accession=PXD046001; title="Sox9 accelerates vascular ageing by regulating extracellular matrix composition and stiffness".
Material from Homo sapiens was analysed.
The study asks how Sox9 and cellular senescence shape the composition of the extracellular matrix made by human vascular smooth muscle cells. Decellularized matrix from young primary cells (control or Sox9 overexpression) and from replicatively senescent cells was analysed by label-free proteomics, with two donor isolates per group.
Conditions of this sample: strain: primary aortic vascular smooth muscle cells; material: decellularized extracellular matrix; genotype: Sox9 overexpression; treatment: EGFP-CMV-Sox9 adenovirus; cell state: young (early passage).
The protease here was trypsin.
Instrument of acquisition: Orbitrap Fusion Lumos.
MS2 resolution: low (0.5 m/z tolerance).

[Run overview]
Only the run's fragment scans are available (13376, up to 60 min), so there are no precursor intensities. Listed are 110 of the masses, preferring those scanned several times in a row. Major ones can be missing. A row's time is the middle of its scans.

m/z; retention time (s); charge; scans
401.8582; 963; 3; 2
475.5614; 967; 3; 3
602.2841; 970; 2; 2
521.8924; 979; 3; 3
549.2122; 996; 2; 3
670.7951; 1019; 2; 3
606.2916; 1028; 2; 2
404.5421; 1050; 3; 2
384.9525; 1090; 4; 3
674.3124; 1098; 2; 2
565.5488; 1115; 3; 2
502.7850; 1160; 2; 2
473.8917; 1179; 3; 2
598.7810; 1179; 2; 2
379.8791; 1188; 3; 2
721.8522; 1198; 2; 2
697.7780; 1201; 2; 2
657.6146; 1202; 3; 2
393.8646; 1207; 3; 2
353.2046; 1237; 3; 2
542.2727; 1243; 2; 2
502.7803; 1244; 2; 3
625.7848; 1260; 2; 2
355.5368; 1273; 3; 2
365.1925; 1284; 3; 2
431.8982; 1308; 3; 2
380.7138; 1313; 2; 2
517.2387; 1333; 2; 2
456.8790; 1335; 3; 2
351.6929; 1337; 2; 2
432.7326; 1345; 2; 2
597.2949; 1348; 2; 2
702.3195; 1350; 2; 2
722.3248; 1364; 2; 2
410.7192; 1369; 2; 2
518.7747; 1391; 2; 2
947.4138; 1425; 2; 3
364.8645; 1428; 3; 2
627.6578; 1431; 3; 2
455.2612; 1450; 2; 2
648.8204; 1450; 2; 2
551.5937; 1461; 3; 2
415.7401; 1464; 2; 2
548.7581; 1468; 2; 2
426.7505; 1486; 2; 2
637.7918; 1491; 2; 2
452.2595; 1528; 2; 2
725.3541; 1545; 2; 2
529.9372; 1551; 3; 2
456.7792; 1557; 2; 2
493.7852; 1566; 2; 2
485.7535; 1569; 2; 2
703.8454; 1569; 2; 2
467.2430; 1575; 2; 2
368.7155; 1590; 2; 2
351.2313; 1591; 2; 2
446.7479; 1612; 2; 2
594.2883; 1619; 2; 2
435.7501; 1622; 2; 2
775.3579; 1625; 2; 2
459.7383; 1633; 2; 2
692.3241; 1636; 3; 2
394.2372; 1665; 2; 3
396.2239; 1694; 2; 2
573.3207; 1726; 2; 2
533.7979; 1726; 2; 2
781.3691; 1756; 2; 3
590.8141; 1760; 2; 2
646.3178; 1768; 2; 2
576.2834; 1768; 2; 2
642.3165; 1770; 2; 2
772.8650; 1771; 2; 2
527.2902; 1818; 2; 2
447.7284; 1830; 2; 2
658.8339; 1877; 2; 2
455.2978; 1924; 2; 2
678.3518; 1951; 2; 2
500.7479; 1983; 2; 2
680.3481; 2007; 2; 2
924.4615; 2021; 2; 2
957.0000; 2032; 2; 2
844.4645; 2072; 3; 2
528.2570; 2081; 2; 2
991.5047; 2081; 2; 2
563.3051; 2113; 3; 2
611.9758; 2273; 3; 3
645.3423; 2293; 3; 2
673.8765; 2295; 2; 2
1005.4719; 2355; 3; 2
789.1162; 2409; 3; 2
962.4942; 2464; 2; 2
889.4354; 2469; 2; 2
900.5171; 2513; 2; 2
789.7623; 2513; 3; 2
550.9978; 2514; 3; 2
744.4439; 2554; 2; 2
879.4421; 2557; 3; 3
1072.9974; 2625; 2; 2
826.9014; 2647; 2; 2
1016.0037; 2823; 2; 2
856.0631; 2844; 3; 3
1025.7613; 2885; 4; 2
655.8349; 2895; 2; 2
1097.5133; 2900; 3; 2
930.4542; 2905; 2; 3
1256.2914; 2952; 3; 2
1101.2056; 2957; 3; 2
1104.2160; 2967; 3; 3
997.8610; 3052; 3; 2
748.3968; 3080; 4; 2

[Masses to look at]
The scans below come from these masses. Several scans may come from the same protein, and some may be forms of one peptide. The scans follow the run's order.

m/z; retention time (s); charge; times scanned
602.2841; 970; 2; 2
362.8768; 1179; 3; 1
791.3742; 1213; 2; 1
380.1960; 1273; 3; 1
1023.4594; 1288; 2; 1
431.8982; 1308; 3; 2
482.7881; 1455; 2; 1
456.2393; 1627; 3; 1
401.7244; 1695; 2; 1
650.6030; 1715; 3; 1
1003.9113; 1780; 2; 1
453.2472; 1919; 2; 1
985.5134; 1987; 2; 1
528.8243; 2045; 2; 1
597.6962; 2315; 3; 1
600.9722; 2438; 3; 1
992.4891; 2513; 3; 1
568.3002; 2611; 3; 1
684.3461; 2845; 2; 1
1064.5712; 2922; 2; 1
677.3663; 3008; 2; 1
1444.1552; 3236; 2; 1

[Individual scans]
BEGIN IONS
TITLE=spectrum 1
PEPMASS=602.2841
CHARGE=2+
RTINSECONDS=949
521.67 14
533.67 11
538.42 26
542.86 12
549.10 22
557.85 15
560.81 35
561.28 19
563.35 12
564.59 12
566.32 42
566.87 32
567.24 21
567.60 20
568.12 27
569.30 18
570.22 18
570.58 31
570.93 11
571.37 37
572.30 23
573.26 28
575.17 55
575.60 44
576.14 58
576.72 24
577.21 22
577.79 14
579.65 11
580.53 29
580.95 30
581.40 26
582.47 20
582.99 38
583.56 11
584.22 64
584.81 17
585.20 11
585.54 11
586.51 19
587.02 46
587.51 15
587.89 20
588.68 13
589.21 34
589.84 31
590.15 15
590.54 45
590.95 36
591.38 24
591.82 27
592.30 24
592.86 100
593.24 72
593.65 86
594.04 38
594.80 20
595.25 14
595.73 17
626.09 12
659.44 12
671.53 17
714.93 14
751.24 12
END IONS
Call: no confident match

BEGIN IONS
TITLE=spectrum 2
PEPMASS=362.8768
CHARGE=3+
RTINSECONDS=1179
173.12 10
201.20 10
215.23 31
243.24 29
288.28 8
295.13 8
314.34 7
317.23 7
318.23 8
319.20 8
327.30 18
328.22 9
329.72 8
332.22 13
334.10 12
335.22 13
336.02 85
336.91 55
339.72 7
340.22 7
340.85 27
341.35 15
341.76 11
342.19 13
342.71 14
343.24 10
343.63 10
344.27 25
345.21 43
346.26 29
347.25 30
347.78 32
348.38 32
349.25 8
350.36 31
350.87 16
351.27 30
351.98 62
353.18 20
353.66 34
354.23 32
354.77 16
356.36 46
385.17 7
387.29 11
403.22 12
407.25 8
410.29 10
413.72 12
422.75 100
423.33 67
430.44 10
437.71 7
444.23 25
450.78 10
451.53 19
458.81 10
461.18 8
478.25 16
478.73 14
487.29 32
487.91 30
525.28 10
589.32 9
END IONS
Call: LEAALGEAK[+57.0215]K
Estimated confidence: 0.55
Next best: LEAALGE[+57.0215]AKK [0.15]; LEAALGEAKK[+57.0215] [0.05]; anything else [0.25]
From: Prelamin-A/C (LMNA, P02545), if the peptide is right
Peak labels for the first candidate:
332.22	y2 +K[+57.0215]K
403.22	y3 +A
589.32	y5 +GE
295.13	y5^2
351.98	y6^2 +L
387.29	y7^2 +A
422.75	y8^2 +A
487.29	y9^2 +E
243.24	b2 +LE
385.17	b4 +AA
215.23	a2
342.71	b7^2 or y6-H2O^2

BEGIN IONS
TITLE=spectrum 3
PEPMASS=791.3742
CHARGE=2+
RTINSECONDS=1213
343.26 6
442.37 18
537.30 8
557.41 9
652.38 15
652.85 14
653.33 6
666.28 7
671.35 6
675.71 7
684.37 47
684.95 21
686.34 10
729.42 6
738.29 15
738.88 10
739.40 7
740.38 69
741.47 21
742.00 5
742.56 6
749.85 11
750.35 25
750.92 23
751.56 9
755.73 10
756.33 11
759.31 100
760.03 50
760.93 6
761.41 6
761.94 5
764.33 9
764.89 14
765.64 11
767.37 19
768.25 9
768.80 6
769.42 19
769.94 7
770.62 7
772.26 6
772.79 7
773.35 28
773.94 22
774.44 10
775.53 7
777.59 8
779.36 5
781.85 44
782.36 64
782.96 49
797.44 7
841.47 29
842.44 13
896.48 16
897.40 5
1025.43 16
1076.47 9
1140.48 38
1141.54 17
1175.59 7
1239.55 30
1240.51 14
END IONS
Call: TLKVDEETENTM[+15.9949]R
Estimated confidence: 0.99
Next best: none
From: Collagen alpha-1(XII) chain (COL12A1, Q99715)
Peak labels:
537.30	y4
666.28	y5 +E
767.37	y6 +T
896.48	y7 +E
1025.43	y8 +E
1140.48	y9 +D
1239.55	y10 +V
684.37	y11^2 +K
343.26	b3 +TLK
442.37	b4 +V
557.41	b5 +D
686.34	b6 +E
750.35	y6-NH3
797.44	b7-H2O
782.36	p-H2O^2
768.25	y6+i
897.40	y7+i
1240.51	y10+i

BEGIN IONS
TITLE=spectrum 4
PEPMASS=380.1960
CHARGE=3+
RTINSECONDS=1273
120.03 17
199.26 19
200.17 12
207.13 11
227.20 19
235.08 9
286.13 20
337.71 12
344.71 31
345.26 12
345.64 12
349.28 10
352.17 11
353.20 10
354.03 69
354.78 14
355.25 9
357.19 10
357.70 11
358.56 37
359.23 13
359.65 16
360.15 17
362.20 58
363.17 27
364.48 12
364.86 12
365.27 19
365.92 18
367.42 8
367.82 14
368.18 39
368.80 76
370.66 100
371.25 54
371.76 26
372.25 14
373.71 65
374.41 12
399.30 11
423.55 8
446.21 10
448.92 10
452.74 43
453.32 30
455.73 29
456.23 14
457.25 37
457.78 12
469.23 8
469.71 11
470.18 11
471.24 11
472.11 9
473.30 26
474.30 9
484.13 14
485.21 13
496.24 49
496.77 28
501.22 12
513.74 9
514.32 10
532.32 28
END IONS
Call: GEVINGATYSK
Estimated confidence: 0.40
Next best: anything else [0.60]
From: Kin of IRRE-like protein 3 (KIRREL3, Q8IZU9), if the peptide is right
Peak labels:
370.66	y7^2
286.13	b3 +GEV
399.30	b4 +I
453.32	b9^2
496.77	b10^2 +S

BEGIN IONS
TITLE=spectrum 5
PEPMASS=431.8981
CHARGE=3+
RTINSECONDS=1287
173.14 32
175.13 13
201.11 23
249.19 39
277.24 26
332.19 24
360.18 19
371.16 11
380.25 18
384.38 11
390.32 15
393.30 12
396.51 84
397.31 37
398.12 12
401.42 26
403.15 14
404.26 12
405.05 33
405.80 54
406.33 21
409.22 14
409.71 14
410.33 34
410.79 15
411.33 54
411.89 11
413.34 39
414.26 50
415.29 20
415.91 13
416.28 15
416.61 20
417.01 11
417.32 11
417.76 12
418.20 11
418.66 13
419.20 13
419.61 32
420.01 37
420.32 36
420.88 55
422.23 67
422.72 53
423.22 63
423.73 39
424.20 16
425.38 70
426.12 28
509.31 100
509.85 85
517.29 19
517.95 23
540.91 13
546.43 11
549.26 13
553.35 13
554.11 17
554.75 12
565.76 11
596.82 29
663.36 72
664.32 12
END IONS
Call: TSVGSAKYVPER
Estimated confidence: 0.99
Next best: none
From: AP-1 complex subunit mu-2 (AP1M2, Q9Y6Q5)
Peak labels:
175.13	y1 +R
663.36	y5
396.51	y6^2 +K
553.35	y10^2
596.82	y11^2 +S
426.12	p-H2O^3
664.32	y5+i

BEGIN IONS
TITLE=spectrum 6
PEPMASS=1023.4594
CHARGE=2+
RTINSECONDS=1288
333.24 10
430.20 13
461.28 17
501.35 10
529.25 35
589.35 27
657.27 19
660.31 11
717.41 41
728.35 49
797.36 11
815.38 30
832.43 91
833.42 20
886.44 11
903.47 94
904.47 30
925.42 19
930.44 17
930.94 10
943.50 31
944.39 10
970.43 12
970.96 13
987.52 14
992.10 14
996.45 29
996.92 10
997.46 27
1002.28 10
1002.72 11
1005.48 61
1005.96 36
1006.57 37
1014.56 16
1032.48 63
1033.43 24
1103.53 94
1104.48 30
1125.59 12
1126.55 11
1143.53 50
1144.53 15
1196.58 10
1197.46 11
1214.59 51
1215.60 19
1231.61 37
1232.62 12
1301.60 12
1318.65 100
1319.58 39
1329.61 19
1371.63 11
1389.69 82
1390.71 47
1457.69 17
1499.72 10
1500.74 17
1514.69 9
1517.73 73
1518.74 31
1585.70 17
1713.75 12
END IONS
Call: unidentified

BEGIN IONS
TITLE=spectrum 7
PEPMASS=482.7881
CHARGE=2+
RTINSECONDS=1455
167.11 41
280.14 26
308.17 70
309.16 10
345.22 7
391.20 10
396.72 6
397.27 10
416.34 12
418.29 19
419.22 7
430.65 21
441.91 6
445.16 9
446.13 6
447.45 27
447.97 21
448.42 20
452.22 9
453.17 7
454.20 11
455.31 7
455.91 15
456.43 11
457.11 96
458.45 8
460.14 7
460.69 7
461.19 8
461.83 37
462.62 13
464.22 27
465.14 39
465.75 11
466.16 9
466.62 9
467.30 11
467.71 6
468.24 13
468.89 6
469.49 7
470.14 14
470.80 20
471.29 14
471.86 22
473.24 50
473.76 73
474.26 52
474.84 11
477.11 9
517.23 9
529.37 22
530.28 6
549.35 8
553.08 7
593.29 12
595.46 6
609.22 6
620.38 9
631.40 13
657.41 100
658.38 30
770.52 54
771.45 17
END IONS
Call: HGLKEPKR
Estimated confidence: 0.75
Next best: anything else [0.25]
From: Nuclear receptor subfamily 4 group A member 2 (NR4A2, P43354) (or a close relative), if the peptide is right
Peak labels:
529.37	y4
657.41	y5 +K
770.52	y6 +L
308.17	b3 +HGL
418.29	b4-H2O
167.11	a2
280.14	a3
473.76	p-H2O^2
530.28	y4+i
658.38	y5+i
771.45	y6+i

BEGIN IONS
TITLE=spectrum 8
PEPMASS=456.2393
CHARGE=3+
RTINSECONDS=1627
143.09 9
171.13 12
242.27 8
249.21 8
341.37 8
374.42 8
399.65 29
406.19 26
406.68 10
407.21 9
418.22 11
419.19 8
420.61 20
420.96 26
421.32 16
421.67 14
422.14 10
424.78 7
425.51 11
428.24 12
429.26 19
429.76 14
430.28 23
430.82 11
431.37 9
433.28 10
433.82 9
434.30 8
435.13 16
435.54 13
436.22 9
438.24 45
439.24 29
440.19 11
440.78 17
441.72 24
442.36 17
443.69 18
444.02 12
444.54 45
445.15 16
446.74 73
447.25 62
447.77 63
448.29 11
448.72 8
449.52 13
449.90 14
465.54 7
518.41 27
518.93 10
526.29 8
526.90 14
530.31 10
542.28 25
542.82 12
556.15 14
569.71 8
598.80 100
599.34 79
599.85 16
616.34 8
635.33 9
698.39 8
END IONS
Call: AVIIDLGSQYC[+57.0215]K
Estimated confidence: 0.90
Next best: none
From: Actin-like protein 7B (ACTL7B, Q9Y614)
Peak labels:
428.24	y7^2
542.28	y9^2 +ID
598.80	y10^2 +I
171.13	b2 +AV
449.52	b9^2

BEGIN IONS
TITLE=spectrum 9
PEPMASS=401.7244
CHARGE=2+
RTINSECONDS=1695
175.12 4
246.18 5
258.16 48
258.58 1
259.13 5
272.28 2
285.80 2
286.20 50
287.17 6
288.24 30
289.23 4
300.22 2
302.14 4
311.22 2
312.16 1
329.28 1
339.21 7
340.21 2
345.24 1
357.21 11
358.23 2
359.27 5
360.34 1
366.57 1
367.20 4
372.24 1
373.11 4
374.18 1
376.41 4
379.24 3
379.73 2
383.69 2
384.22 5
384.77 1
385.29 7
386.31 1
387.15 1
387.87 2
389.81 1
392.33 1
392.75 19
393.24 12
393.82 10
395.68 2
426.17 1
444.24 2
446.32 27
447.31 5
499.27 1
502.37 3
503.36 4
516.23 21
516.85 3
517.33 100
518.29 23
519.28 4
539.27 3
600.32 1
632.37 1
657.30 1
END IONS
Call: D[+57.0215]LASIAR
Estimated confidence: 0.50
Next best: [+57.0215]-DLASIAR [0.20]; anything else [0.30]
From: Thrombospondin-1 (THBS1, P07996), if the peptide is right
Peak labels for the first candidate:
175.12	y1 +R
246.18	y2 +A
359.27	y3 +I
446.32	y4 +S
517.33	y5 +A
286.20	b2 +D[+57.0215]L
357.21	b3 +A
444.24	b4 +S
339.21	b3-H2O
539.27	b5-H2O
258.16	a2
392.75	p-H2O^2
358.23	b3+i
360.34	y3+i
447.31	y4+i
518.29	y5+i

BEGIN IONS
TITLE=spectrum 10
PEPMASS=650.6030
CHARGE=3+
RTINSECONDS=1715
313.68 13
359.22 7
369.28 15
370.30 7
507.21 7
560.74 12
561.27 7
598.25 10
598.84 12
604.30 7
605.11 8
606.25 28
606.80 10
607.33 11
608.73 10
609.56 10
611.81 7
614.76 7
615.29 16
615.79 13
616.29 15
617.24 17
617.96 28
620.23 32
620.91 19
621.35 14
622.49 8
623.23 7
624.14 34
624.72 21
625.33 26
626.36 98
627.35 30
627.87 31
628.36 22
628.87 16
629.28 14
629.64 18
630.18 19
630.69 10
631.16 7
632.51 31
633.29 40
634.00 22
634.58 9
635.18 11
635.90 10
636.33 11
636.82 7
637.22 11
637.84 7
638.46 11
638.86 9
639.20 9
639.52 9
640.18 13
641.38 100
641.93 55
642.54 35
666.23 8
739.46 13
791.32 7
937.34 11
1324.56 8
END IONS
Call: C[+57.0215]ENTDPGYNC[+57.0215]LPC[+57.0215]PPR
Estimated confidence: 0.90
Next best: none
From: Thrombospondin-1 (THBS1, P07996)
Peak labels:
369.28	y3 +PPR
626.36	y5 +PC[+57.0215]
313.68	y5^2
739.46	y6 +L
507.21	y8^2 +NC[+57.0215]
617.24	y10^2 +GY
666.23	y11^2 +P
620.23	b5
359.22	b6^2 +P
937.34	b8 +GY
606.25	b10^2 +NC[+57.0215]
1324.56	b11 +L
791.32	b13^2 +PC[+57.0215]
627.35	y5+i

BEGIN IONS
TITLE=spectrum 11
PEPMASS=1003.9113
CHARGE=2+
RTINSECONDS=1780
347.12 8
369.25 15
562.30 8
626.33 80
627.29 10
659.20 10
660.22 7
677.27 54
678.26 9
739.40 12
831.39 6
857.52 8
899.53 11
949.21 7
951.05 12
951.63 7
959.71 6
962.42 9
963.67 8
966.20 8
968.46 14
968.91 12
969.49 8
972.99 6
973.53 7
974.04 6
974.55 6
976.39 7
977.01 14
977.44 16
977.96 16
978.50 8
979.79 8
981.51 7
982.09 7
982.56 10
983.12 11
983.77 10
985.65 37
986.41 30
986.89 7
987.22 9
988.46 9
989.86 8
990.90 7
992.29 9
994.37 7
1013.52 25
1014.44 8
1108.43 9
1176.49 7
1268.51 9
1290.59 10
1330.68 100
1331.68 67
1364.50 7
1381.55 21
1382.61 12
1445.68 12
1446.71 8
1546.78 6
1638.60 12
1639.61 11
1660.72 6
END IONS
Relative to scan 10, this peptide measures about 57.02 Da heavier. Recurring here: scan 10's y3, y5 and y6. Moved by the same mass: that scan's b5 to 677.27, b8 to 994.37, b11 to 1381.55.
Call: [+57.0215]-C[+57.0215]ENTDPGYNC[+57.0215]LPC[+57.0215]PPR
Estimated confidence: 0.55
Next best: C[+57.0215]E[+57.0215]NTDPGYNC[+57.0215]LPC[+57.0215]PPR [0.15]; anything else [0.30]
From: Thrombospondin-1 (THBS1, P07996), if the peptide is right
Peak labels for the first candidate:
369.25	y3 +PPR
626.33	y5 +PC[+57.0215]
739.40	y6 +L
899.53	y7 +C[+57.0215]
1013.52	y8 +N
1176.49	y9 +Y
1330.68	y11 +PG
1445.68	y12 +D
1546.78	y13 +T
1660.72	y14 +N
347.12	b2 +[+57.0215]-C[+57.0215]E
562.30	b4 +NT
677.27	b5 +D
831.39	b7 +PG
994.37	b8 +Y
1108.43	b9 +N
1268.51	b10 +C[+57.0215]
1381.55	b11 +L
1638.60	b13 +PC[+57.0215]
659.20	b5-H2O
976.39	b8-H2O
977.44	b8-NH3
1364.50	b11-NH3
627.29	y5+i
678.26	b5+i
1014.44	y8+i
1331.68	y11+i
1382.61	b11+i
1446.71	y12+i
1639.61	b13+i

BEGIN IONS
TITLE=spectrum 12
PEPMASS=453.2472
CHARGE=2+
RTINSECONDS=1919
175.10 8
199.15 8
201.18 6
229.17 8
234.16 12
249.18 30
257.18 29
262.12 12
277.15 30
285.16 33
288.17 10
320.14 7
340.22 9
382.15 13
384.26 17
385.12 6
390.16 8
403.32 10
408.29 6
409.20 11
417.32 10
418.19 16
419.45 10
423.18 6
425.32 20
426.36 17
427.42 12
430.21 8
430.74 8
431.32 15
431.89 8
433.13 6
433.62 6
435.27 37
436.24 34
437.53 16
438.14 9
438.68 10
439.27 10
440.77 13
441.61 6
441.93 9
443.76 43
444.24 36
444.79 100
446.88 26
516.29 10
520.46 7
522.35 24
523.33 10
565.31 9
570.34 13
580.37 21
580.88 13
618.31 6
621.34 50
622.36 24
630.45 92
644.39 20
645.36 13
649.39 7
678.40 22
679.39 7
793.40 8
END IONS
Call: NLGVSM[+15.9949]LR
Estimated confidence: 0.99
Next best: none
From: Transmembrane protein 273 (TMEM273, Q5T292)
Peak labels:
175.10	y1 +R
288.17	y2 +L
435.27	y3 +M[+15.9949]
522.35	y4 +S
621.34	y5 +V
678.40	y6 +G
285.16	b3 +NLG
384.26	b4 +V
618.31	b6 +SM[+15.9949]
417.32	y3-H2O
418.19	y3-NH3
257.18	a3
443.76	p-H2O^2
385.12	b4+i
523.33	y4+i
622.36	y5+i
679.39	y6+i

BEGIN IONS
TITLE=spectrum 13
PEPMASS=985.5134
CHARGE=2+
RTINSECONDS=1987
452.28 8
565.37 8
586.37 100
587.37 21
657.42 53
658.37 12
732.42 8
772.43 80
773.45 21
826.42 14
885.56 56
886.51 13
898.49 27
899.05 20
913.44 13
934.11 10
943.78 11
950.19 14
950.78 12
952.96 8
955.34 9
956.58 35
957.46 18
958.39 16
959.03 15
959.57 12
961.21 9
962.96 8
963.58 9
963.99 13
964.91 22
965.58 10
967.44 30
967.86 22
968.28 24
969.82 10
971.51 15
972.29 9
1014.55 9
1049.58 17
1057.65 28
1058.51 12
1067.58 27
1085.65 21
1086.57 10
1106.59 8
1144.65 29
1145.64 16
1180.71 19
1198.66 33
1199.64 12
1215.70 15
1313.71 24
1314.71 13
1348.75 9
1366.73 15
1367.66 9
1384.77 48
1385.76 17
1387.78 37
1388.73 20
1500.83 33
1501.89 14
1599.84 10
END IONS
Call: GDTPVLDKGQGEVATIANGK
Estimated confidence: 0.90
Next best: none
From: C-Jun-amino-terminal kinase-interacting protein 3 (MAPK8IP3, Q9UPT6)
Peak labels:
1144.65	y12
1387.78	y14 +DK
1500.83	y15 +L
1599.84	y16 +V
826.42	b8
586.37	y6-NH3
657.42	y7-NH3
885.56	y9-NH3
452.28	b5-H2O
565.37	b6-H2O
1180.71	b12-NH3
587.37	y6-NH3+i
658.37	y7-NH3+i
886.51	y9-NH3+i
1145.64	y12+i
1388.73	y14+i
1501.89	y15+i

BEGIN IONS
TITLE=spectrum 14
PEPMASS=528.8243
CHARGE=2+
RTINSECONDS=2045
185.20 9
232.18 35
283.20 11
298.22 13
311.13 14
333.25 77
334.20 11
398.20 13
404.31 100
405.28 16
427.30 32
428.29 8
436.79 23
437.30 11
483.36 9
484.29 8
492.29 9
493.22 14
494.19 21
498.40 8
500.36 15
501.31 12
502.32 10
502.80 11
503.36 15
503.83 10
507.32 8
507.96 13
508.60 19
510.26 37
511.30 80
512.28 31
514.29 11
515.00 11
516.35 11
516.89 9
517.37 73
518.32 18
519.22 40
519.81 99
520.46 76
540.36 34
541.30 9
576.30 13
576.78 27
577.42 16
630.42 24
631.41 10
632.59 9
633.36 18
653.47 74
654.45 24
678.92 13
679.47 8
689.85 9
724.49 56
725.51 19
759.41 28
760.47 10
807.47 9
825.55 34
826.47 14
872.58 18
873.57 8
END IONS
Call: ALLQNLKEK
Estimated confidence: 0.99
Next best: none
From: Syntaxin-8 (STX8, Q9UNK0)
Peak labels:
404.31	y3 +KEK
517.37	y4 +L
631.41	y5 +N
759.41	y6 +Q
872.58	y7 +L
436.79	y7^2
185.20	b2 +AL
298.22	b3 +L
540.36	b5 +QN
653.47	b6 +L
500.36	y4-NH3
519.81	p-H2O^2
405.28	y3+i
518.32	y4+i
541.30	b5+i
654.45	b6+i
760.47	y6+i
873.57	y7+i

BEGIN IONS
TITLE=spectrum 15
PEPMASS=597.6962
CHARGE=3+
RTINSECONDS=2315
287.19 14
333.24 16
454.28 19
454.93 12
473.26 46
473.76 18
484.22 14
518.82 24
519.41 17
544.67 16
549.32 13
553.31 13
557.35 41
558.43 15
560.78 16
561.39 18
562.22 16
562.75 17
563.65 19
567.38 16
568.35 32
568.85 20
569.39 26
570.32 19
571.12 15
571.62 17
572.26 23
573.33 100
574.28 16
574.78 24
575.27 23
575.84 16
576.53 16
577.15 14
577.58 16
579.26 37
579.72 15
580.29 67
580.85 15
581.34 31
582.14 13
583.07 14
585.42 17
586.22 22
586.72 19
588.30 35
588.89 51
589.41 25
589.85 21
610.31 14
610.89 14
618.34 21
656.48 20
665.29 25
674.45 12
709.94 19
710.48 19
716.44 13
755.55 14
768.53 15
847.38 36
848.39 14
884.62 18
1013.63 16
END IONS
Call: KALTGH[+57.0215]LEEVVLALLK
Estimated confidence: 0.15
Next best: [+57.0215]-KALTGHLEEVVLALLK [0.15]; K[+57.0215]ALTGHLEEVVLALLK [0.05]; anything else [0.65]
From: Annexin A1 (ANXA1, P04083), if the peptide is right
Peak labels for the first candidate:
557.35	y5
656.48	y6 +V
755.55	y7 +V
884.62	y8 +E
1013.63	y9 +E
665.29	b6
333.24	b6^2
518.82	b9^2 +LEE
568.35	b10^2 +V
674.45	b12^2 +VL
709.94	b13^2 +A
558.43	y5+i

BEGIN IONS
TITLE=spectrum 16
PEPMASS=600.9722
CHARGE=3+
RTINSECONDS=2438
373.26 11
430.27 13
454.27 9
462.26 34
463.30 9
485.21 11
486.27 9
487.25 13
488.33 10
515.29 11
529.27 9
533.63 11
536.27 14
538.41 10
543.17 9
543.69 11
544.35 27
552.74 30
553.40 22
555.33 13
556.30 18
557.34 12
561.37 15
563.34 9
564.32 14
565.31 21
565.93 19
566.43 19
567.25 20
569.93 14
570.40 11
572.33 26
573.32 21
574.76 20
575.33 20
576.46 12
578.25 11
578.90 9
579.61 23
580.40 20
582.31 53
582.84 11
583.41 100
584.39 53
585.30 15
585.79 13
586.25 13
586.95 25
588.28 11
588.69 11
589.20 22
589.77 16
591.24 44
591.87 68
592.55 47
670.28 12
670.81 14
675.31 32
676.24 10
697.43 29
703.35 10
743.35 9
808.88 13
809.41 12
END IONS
Call: AIWNVINWENVTE[+57.0215]R
Estimated confidence: 0.70
Next best: anything else [0.30]
From: Superoxide dismutase [Mn], mitochondrial (SOD2, P04179), if the peptide is right
Peak labels:
462.26	y3 +TE[+57.0215]R
561.37	y4 +V
675.31	y5 +N
552.74	y8^2 +NWE
808.88	y12^2
485.21	b4
697.43	b6 +VI
463.30	y3+i
676.24	y5+i

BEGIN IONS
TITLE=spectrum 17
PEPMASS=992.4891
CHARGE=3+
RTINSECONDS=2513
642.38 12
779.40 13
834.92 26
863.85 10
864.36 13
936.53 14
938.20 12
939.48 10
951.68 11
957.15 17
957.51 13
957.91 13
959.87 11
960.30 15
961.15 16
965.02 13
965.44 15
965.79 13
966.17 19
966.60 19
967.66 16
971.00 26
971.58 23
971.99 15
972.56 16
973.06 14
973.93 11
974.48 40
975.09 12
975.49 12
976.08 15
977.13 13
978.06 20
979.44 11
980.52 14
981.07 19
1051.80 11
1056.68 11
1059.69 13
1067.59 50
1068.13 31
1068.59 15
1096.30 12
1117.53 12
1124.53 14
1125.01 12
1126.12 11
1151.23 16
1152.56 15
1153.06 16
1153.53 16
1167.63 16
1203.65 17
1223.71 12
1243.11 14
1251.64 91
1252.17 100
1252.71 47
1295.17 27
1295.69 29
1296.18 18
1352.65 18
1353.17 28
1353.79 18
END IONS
Call: TGLDSPTGIDFSD[+57.0215]ITANSFTVHWIAPR
Estimated confidence: 0.30
Next best: anything else [0.70]
From: Fibronectin (FN1, P02751), if the peptide is right
Peak labels:
642.38	y5
779.40	y6 +H
979.44	y8 +TV
936.53	y16^2
1067.59	y18^2 +DF
1152.56	y20^2 +GI
1251.64	y22^2 +PT
1295.17	y23^2 +S
957.51	b10
1167.63	b22^2
939.48	b10-H2O
1352.65	b25^2 or y24^2

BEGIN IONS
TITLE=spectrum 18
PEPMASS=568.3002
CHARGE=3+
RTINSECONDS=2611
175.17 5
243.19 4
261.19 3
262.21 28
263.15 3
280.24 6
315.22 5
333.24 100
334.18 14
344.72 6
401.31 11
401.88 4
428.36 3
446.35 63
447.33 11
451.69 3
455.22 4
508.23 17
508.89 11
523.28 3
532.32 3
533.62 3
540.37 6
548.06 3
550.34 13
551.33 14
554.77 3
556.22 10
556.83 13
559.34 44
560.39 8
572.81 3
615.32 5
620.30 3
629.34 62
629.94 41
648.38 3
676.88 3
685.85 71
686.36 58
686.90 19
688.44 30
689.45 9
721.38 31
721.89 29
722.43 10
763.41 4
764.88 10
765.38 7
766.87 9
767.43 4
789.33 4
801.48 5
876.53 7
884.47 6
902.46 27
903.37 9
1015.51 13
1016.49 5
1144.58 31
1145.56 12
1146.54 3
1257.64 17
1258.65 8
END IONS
Call: GLGTDEDTLIEILASR
Estimated confidence: 0.99
Next best: none
From: Annexin A1 (ANXA1, P04083)
Peak labels:
175.17	y1 +R
262.21	y2 +S
333.24	y3 +A
446.35	y4 +L
559.34	y5 +I
280.24	y5^2
688.44	y6 +E
801.48	y7 +I
401.31	y7^2
766.87	y14^2
789.33	b8
902.46	b9 +L
451.69	b9^2
1015.51	b10 +I
1144.58	b11 +E
572.81	b11^2
1257.64	b12 +I
629.34	b12^2
685.85	b13^2 +L
721.38	b14^2 +A
764.88	b15^2 +S
315.22	y3-H2O
428.36	y4-H2O
556.83	y10-H2O^2
556.22	b6-NH3
884.47	b9-H2O
620.30	b12-H2O^2
676.88	b13-H2O^2
508.23	b10^2 or y9^2
447.33	y4+i
560.39	y5+i
689.45	y6+i
903.37	b9+i
1016.49	b10+i
1145.56	b11+i
1258.65	b12+i

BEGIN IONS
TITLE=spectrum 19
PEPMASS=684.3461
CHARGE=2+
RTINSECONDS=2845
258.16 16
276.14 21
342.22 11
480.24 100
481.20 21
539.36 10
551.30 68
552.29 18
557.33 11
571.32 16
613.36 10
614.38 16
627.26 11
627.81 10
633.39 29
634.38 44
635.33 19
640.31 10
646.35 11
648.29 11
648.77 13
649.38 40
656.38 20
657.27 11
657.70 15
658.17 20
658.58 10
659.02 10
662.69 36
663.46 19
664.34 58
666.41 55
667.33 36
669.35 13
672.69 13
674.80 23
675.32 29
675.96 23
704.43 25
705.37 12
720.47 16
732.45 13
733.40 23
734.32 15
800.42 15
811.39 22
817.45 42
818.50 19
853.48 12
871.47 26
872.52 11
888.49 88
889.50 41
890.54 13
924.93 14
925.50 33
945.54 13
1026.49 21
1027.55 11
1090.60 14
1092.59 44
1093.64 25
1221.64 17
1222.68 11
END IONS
Call: EIVTNFLAGFE[+57.0215]A
Estimated confidence: 0.65
Next best: anything else [0.35]
From: ATP synthase F(1) complex subunit alpha, mitochondrial (ATP5F1A, P25705), if the peptide is right
Peak labels:
276.14	y2 +E[+57.0215]A
480.24	y4 +GF
551.30	y5 +A
664.34	y6 +L
811.39	y7 +F
925.50	y8 +N
1026.49	y9 +T
342.22	b3 +EIV
557.33	b5 +TN
704.43	b6 +F
817.45	b7 +L
888.49	b8 +A
945.54	b9 +G
1092.59	b10 +F
258.16	y2-H2O
646.35	y6-H2O
1221.64	y11-NH3
539.36	b5-H2O
800.42	b7-NH3
871.47	b8-NH3
675.32	p-H2O^2
481.20	y4+i
552.29	y5+i
705.37	b6+i
818.50	b7+i
872.52	b8-NH3+i
889.50	b8+i
1027.55	y9+i
1093.64	b10+i
1222.68	y11-NH3+i

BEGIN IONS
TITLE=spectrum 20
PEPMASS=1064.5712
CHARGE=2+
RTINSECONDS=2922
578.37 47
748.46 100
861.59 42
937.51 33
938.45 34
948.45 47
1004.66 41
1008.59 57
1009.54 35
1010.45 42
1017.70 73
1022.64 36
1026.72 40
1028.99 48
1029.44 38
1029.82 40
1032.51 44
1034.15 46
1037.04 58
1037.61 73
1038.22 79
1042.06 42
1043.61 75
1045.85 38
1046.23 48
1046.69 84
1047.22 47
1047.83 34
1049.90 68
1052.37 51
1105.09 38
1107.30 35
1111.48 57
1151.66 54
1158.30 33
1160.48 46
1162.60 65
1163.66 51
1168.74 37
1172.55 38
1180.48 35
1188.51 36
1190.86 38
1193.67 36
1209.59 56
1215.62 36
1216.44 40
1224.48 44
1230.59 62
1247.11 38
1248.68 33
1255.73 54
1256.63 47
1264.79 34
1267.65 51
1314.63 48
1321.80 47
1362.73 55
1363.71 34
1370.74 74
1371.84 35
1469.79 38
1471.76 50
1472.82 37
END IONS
Call: ADIVFLVDGSYSIGIANFVK
Estimated confidence: 0.90
Next best: none
From: Collagen alpha-1(XII) chain (COL12A1, Q99715)
Peak labels:
578.37	y5
748.46	y7 +GI
861.59	y8 +I
948.45	y9 +S
1255.73	y12 +GSY
1370.74	y13 +D
1469.79	y14 +V
1267.65	b12
1256.63	y12+i
1371.84	y13+i

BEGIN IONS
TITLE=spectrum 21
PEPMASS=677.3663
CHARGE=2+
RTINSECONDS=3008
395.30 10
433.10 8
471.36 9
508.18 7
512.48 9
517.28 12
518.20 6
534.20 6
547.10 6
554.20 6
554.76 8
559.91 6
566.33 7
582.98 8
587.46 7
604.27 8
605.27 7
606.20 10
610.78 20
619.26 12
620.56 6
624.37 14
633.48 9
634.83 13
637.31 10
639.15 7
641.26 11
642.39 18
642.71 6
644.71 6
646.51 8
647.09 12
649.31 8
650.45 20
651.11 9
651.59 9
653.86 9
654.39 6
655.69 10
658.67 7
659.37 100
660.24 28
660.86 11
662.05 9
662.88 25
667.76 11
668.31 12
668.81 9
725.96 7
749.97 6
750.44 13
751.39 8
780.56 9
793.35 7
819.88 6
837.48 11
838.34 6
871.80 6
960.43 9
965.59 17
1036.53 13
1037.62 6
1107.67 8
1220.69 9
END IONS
Call: DSYSLALSKLEK
Estimated confidence: 0.90
Next best: none
From: Potassium channel subfamily T member 1 (KCNT1, Q5JUK3)
Peak labels:
517.28	y4
566.33	b5
637.31	b6 +A
750.44	b7 +L
837.48	b8 +S
965.59	b9 +K
587.46	y5-NH3
619.26	b6-H2O
668.31	p-H2O^2
751.39	b7+i
838.34	b8+i

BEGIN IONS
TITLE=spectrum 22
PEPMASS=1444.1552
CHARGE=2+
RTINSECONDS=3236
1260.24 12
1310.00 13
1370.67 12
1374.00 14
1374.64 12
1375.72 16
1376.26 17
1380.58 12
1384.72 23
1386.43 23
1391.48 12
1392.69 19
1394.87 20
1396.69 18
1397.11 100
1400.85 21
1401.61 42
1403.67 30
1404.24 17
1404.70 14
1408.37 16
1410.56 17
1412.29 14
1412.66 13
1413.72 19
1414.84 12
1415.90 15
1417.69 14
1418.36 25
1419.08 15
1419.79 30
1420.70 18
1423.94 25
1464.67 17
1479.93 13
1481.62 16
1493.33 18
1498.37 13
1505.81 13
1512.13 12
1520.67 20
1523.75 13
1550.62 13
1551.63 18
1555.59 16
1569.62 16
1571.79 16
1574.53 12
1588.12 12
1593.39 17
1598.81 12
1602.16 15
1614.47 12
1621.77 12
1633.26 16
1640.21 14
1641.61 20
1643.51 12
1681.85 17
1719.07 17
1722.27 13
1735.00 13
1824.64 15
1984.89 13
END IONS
Call: DIYGGDYERFGLQGSAVASSFGNMMSK
Estimated confidence: 0.60
Next best: anything else [0.40]
From: Pantothenate kinase 1 (PANK1, Q8TE04), if the peptide is right
Peak labels:
1571.79	b14

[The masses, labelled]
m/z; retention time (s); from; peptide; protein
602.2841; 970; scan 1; unknown; -
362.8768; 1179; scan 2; LEAALGEAK[+57.0215]K (uncertain); LMNA, if the peptide is right
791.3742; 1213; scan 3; TLKVDEETENTM[+15.9949]R; COL12A1
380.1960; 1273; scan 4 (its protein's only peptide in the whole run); GEVINGATYSK (only a guess); KIRREL3, if the peptide is right (rests on one peptide)
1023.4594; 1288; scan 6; unknown; -
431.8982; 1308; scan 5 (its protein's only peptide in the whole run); TSVGSAKYVPER; AP1M2 (rests on one peptide)
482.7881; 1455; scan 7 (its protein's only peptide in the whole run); HGLKEPKR (uncertain); NR4A2 (or a close relative), if the peptide is right (rests on one peptide)
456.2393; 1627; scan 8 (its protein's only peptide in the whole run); AVIIDLGSQYC[+57.0215]K; ACTL7B (rests on one peptide)
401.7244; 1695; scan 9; D[+57.0215]LASIAR (uncertain); THBS1, if the peptide is right
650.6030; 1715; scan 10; C[+57.0215]ENTDPGYNC[+57.0215]LPC[+57.0215]PPR; THBS1
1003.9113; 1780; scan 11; [+57.0215]-C[+57.0215]ENTDPGYNC[+57.0215]LPC[+57.0215]PPR (uncertain); THBS1, if the peptide is right
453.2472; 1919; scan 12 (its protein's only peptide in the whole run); NLGVSM[+15.9949]LR; TMEM273 (rests on one peptide)
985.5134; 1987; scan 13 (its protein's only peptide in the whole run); GDTPVLDKGQGEVATIANGK; MAPK8IP3 (rests on one peptide)
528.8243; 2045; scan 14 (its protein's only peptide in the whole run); ALLQNLKEK; STX8 (rests on one peptide)
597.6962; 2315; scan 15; KALTGH[+57.0215]LEEVVLALLK (only a guess); ANXA1, if the peptide is right
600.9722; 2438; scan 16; AIWNVINWENVTE[+57.0215]R (uncertain); SOD2, if the peptide is right
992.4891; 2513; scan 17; TGLDSPTGIDFSD[+57.0215]ITANSFTVHWIAPR (only a guess); FN1, if the peptide is right
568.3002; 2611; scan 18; GLGTDEDTLIEILASR; ANXA1
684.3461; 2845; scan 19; EIVTNFLAGFE[+57.0215]A (uncertain); ATP5F1A, if the peptide is right
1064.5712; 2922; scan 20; ADIVFLVDGSYSIGIANFVK; COL12A1
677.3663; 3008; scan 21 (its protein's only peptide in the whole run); DSYSLALSKLEK; KCNT1 (rests on one peptide)
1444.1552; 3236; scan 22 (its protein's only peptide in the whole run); DIYGGDYERFGLQGSAVASSFGNMMSK (uncertain); PANK1, if the peptide is right (rests on one peptide)

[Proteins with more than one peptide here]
- Scans 3 and 20: 2 peptides of Collagen alpha-1(XII) chain (COL12A1, Q99715). These scans cover residues 439-458 and 1001-1013 of its 3063 residues.